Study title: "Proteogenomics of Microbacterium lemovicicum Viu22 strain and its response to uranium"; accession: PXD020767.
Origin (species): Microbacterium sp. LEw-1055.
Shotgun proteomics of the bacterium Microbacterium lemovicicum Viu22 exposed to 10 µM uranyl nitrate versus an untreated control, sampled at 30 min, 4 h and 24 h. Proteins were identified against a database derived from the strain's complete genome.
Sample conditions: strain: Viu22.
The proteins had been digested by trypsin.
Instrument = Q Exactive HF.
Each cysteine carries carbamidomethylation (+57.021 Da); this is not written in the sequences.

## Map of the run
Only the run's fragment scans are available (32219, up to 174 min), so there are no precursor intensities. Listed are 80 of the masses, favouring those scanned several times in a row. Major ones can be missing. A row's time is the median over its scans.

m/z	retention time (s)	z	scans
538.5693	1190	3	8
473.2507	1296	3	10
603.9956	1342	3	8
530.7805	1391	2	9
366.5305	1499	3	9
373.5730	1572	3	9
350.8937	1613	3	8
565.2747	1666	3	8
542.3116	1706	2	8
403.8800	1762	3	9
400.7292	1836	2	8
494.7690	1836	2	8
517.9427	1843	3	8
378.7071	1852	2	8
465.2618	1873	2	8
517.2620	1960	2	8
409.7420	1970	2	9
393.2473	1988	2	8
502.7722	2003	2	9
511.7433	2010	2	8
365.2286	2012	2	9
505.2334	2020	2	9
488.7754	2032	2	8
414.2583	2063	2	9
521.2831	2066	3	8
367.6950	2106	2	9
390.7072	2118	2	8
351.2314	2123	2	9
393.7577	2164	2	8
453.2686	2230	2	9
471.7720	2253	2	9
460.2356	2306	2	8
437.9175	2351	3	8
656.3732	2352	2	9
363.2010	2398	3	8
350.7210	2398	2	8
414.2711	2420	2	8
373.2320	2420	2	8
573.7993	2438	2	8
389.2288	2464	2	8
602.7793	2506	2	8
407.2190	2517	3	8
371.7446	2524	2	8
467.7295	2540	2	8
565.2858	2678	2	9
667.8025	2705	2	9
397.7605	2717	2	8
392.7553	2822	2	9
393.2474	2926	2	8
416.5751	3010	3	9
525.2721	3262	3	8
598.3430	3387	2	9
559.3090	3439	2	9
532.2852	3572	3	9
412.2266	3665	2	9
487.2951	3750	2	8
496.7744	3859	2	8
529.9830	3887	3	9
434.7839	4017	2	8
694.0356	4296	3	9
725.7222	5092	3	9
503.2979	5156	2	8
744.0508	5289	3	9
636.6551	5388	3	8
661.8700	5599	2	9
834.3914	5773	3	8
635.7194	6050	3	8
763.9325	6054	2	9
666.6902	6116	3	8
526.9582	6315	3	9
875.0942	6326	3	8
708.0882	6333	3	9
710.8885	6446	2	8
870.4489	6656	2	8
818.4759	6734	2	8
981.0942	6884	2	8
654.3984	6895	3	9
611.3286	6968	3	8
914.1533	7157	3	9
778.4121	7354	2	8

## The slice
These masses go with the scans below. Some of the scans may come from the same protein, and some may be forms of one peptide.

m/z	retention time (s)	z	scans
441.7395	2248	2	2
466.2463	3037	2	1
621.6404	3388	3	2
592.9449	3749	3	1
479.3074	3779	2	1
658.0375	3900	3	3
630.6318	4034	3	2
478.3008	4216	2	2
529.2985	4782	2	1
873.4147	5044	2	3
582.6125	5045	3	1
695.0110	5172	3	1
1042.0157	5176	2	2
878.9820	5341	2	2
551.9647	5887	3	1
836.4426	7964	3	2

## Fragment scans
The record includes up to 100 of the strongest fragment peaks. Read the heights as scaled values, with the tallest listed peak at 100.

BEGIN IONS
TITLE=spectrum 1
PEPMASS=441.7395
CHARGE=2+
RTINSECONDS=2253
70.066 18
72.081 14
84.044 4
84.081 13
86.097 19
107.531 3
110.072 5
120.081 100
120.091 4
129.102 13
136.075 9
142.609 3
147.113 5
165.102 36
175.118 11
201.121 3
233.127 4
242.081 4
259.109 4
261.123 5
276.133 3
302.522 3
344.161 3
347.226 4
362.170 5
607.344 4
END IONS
Peak assignments: 147.113 = y(1) +K, 347.226 = y(3) +TV, 607.344 = y(5) +PY, 276.133 = b(2) +FQ, 129.102 = y(1)-H2O, 259.109 = b(2)-NH3, 233.127 = int. PY-CO, 261.123 = int. PY, 344.161 = int. PYT-H2O, 362.170 = int. PYT, 70.066 = immonium P, 72.081 = immonium V, 84.044 = immonium Q-NH3, 84.081 = immonium K-NH3, 120.081 = immonium F, 136.075 = immonium Y
ID: FQPYTVK (confidence 0.75); or none of these (confidence 0.25)

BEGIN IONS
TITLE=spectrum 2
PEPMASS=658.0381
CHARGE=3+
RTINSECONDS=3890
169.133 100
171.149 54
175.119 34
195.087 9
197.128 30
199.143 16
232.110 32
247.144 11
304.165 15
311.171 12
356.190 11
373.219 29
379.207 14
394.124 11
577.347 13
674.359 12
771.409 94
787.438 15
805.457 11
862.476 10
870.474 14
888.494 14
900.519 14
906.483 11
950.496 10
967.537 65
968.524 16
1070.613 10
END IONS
Peak assignments: 175.119 = y(1) +R, 373.219 = y(3) +PT, 771.409 = y(7), 870.474 = y(8) +V, 967.537 = y(9) +P, 199.143 = b(2) +VV, 577.347 = b(6), 805.457 = b(8) +ID, 356.190 = y(3)-NH3, 950.496 = y(9)-NH3, 787.438 = b(8)-H2O, 888.494 = b(9)-H2O, 171.149 = a(2), 169.133 = int. VP-CO, 195.087 = int. GH, 197.128 = int. VP, 311.171 = int. PVN, 379.207 = int. IAGH
ID: VVIAGHIDTVPVNGNLPTR (confidence 0.90)

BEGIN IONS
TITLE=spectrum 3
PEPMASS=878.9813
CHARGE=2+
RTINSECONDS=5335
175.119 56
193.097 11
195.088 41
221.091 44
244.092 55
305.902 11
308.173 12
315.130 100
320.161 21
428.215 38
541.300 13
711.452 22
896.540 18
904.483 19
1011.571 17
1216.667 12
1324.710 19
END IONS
Peak assignments: 175.119 = y(1) +R, 711.452 = y(7), 896.540 = y(9) +GQ, 1011.571 = y(10) +D, 1324.710 = y(13) +AEL, 221.091 = b(2) +GY, 320.161 = b(3) +V, 193.097 = a(2)
ID: GYVIAELDGQPAGVIVR (confidence 0.90)
Apparently also in the isolation window: DQALIALETATEAVRR/2 at m/z 878.98, with 244.092 = b(2), 315.130 = b(3), 428.215 = b(4), 541.300 = b(5), 1216.667 = y(11)

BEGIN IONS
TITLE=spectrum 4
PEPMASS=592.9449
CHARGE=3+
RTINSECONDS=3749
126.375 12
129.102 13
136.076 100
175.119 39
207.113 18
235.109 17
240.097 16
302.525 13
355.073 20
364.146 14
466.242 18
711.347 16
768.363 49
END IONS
Peak assignments: 175.119 = y(1) +R, 466.242 = y(3) +YQ, 711.347 = y(6) +SSA, 768.363 = y(7) +G, 235.109 = b(2) +YA, 364.146 = b(3) +E, 207.113 = a(2), 136.076 = immonium Y
ID: YAELEQQFGSSAYQR (confidence 0.90)

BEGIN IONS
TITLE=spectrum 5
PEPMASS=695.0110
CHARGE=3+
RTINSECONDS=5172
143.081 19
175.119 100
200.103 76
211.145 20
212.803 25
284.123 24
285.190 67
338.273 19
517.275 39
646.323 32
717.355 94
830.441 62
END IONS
Peak assignments: 175.119 = y(1) +R, 517.275 = y(4) +QVD, 646.323 = y(5) +E, 717.355 = y(6) +A, 830.441 = y(7) +I, 143.081 = b(2) +AA, 200.103 = b(3) +G, 211.145 = int. LP, 284.123 = int. PAD
ID: AAGLPADWNSGNVIAEQVDR (confidence 0.90)

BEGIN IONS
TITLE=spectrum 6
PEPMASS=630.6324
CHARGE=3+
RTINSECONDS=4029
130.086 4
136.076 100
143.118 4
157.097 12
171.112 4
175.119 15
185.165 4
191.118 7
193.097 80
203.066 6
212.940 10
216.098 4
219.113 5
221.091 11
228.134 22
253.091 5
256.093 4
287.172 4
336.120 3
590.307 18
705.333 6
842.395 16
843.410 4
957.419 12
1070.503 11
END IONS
Peak assignments: 175.119 = y(1) +R, 590.307 = y(6), 705.333 = y(7) +D, 842.395 = y(8) +H, 957.419 = y(9) +D, 1070.503 = y(10) +I, 221.091 = b(2) +GY, 336.120 = b(3) +D, 193.097 = a(2), 143.118 = int. VA-CO, 157.097 = int. GV, 171.112 = int. VA, 203.066 = int. DS, 216.098 = int. SAG, 228.134 = int. AGV, 253.091 = int. DH, 136.076 = immonium Y
ID: GYDSAGVAVIDHDGGLGMR (confidence 0.90)

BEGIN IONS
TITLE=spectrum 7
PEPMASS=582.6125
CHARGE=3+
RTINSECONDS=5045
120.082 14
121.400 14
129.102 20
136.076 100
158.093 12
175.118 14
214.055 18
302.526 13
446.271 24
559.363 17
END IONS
Peak assignments: 175.118 = y(1) +R, 446.271 = y(4) +ASL, 559.363 = y(5) +L, 158.093 = y(1)-NH3, 136.076 = immonium Y
ID: VVSESEYDDYLASLR (confidence 0.60); or none of these (confidence 0.40)

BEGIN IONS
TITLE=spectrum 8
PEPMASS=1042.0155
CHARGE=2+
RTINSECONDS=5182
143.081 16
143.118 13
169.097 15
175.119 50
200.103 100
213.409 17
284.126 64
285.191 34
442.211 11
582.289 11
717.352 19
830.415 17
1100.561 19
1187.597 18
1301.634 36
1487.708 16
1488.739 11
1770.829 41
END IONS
Same neutral mass as scan 5, in a different charge state and at about the same time. Shared peaks include scan 5's b(2), b(3), y(1) and y(6).
Peak assignments: 175.119 = y(1) +R, 717.352 = y(6), 1100.561 = y(10), 1187.597 = y(11) +S, 1301.634 = y(12) +N, 1487.708 = y(13) +W, 1770.829 = y(16) +PAD, 143.081 = b(2) +AA, 200.103 = b(3) +G, 169.097 = int. PA
ID: AAGLPADWNSGNVIAEQVDR (confidence 0.90)

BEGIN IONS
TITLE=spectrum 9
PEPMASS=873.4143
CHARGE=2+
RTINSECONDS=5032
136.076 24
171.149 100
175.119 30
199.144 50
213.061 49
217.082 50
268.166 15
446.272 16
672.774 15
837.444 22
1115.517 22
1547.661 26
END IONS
Peak assignments: 175.119 = y(1) +R, 446.272 = y(4) +ASL, 837.444 = y(7) +DYL, 1115.517 = y(9) +YD, 1547.661 = y(13), 199.144 = b(2) +VV, 268.166 = b(3)-H2O, 171.149 = a(2), 217.082 = int. SE, 136.076 = immonium Y
ID: VVSESEYDDYLASLR (confidence 0.90)

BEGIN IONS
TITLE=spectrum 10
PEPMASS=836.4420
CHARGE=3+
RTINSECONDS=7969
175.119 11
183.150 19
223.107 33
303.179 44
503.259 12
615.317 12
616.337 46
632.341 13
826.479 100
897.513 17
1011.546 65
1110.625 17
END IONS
Peak assignments: 175.119 = y(1) +R, 303.179 = y(2) +Q, 503.259 = y(4) +AE, 616.337 = y(5) +L, 826.479 = y(7) +PL, 897.513 = y(8) +A, 1011.546 = y(9) +N, 1110.625 = y(10) +V, 632.341 = b(6), 615.317 = b(6)-NH3
ID: GVFTNIVSETVSYVNAPLLAEQR (confidence 0.90)

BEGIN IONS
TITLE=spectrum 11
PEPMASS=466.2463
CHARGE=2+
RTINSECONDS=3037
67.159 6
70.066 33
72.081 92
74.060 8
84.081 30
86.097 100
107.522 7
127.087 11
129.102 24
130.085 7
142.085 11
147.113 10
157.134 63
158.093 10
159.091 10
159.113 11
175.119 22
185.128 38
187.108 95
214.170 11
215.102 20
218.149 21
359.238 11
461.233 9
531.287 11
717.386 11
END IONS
Peak assignments: 175.119 = y(1) +R, 359.238 = y(3) +LA, 531.287 = y(5) +GD, 717.386 = y(7) +SV, 215.102 = b(2) +DV, 158.093 = y(1)-NH3, 187.108 = a(2), 157.134 = int. LA-CO, 185.128 = int. LA, 72.081 = immonium V, 86.097 = immonium L/I
ID: DVSVGDLAR (confidence 0.98)

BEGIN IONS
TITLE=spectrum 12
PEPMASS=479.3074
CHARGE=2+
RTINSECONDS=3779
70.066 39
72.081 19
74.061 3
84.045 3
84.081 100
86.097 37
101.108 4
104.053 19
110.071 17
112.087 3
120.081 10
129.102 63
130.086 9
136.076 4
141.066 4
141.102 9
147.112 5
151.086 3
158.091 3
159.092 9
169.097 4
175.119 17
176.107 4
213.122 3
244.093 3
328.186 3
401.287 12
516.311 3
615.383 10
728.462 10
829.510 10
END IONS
Peak assignments: 175.119 = y(1) +R, 401.287 = y(3) +LL, 516.311 = y(4) +D, 615.383 = y(5) +V, 728.462 = y(6) +I, 829.510 = y(7) +T, 158.091 = y(1)-NH3, 213.122 = b(2)-NH3, 101.108 = a(1), 328.186 = int. IVD, 72.081 = immonium V, 74.061 = immonium T, 84.081 = immonium K-NH3, 86.097 = immonium L/I, 112.087 = immonium R-NH3
ID: KTIVDLLR (confidence 0.99)

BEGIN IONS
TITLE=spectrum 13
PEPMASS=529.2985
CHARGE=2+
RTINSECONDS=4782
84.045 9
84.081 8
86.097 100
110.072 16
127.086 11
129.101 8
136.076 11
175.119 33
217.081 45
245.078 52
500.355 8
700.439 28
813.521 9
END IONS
Peak assignments: 175.119 = y(1) +R, 500.355 = y(4) +IIV, 700.439 = y(6) +AE, 813.521 = y(7) +L, 245.078 = b(2) +DE, 217.081 = a(2), 84.045 = immonium E-H2O, 86.097 = immonium L/I
ID: DELAEIIVR (confidence 0.99)

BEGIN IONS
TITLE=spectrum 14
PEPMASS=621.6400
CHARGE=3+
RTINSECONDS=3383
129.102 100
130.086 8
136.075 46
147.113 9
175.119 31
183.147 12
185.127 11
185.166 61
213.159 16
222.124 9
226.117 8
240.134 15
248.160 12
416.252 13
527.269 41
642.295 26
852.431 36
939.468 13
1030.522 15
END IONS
Peak assignments: 175.119 = y(1) +R, 527.269 = y(4) +HTN, 642.295 = y(5) +D, 852.431 = y(7) +PI, 939.468 = y(8) +S, 240.134 = b(2)-H2O, 136.075 = immonium Y
ID: EKGDYAFLSPIDHTNR (confidence 0.90)

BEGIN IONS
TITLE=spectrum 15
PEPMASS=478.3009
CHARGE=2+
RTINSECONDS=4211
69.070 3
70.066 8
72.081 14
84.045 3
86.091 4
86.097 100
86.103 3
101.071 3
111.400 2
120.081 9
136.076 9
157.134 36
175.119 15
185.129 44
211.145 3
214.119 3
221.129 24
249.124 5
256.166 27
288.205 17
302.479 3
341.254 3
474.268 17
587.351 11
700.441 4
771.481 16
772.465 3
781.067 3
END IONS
Peak assignments: 175.119 = y(1) +R, 288.205 = y(2) +L, 474.268 = y(4) +GE, 587.351 = y(5) +I, 700.441 = y(6) +L, 771.481 = y(7) +A, 185.129 = b(2) +IA, 256.166 = b(3) +A, 157.134 = a(2), 84.045 = immonium E-H2O, 86.097 = immonium L/I
ID: IAALIGELR (confidence 0.99)

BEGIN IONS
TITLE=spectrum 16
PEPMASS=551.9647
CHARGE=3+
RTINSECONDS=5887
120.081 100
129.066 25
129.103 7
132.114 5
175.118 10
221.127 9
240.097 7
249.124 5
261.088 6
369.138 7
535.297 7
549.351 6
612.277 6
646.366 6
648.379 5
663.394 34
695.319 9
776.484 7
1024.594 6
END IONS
Peak assignments: 549.351 = y(4), 663.394 = y(5) +N, 776.484 = y(6) +L, 1024.594 = y(8) +TF, 129.103 = y(1)-H2O, 646.366 = y(5)-NH3, 240.097 = b(2)-NH3, 369.138 = b(3)-NH3, 612.277 = b(5)-H2O, 221.127 = int. TF-CO, 249.124 = int. TF, 261.088 = int. EM, 120.081 = immonium F
ID: QQEMLTFLNVFRK (confidence 0.90)

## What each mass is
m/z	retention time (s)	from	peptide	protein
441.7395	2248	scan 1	FQPYTVK (uncertain)	-
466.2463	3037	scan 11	DVSVGDLAR	-
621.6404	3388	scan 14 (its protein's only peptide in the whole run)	EKGDYAFLSPIDHTNR	Aspartate ammonia-lyase (A0AAJ5V9R9) (rests on one peptide)
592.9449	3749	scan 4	YAELEQQFGSSAYQR	-
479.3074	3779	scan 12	KTIVDLLR	-
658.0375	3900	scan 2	VVIAGHIDTVPVNGNLPTR	-
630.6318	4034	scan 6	GYDSAGVAVIDHDGGLGMR	-
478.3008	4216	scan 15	IAALIGELR	-
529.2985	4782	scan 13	DELAEIIVR	-
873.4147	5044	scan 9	VVSESEYDDYLASLR	-
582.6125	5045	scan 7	VVSESEYDDYLASLR (uncertain)	-
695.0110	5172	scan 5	AAGLPADWNSGNVIAEQVDR	-
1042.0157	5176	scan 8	AAGLPADWNSGNVIAEQVDR	-
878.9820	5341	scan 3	GYVIAELDGQPAGVIVR	-
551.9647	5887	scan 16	QQEMLTFLNVFRK	-
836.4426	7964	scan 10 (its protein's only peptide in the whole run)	GVFTNIVSETVSYVNAPLLAEQR	serA (rests on one peptide)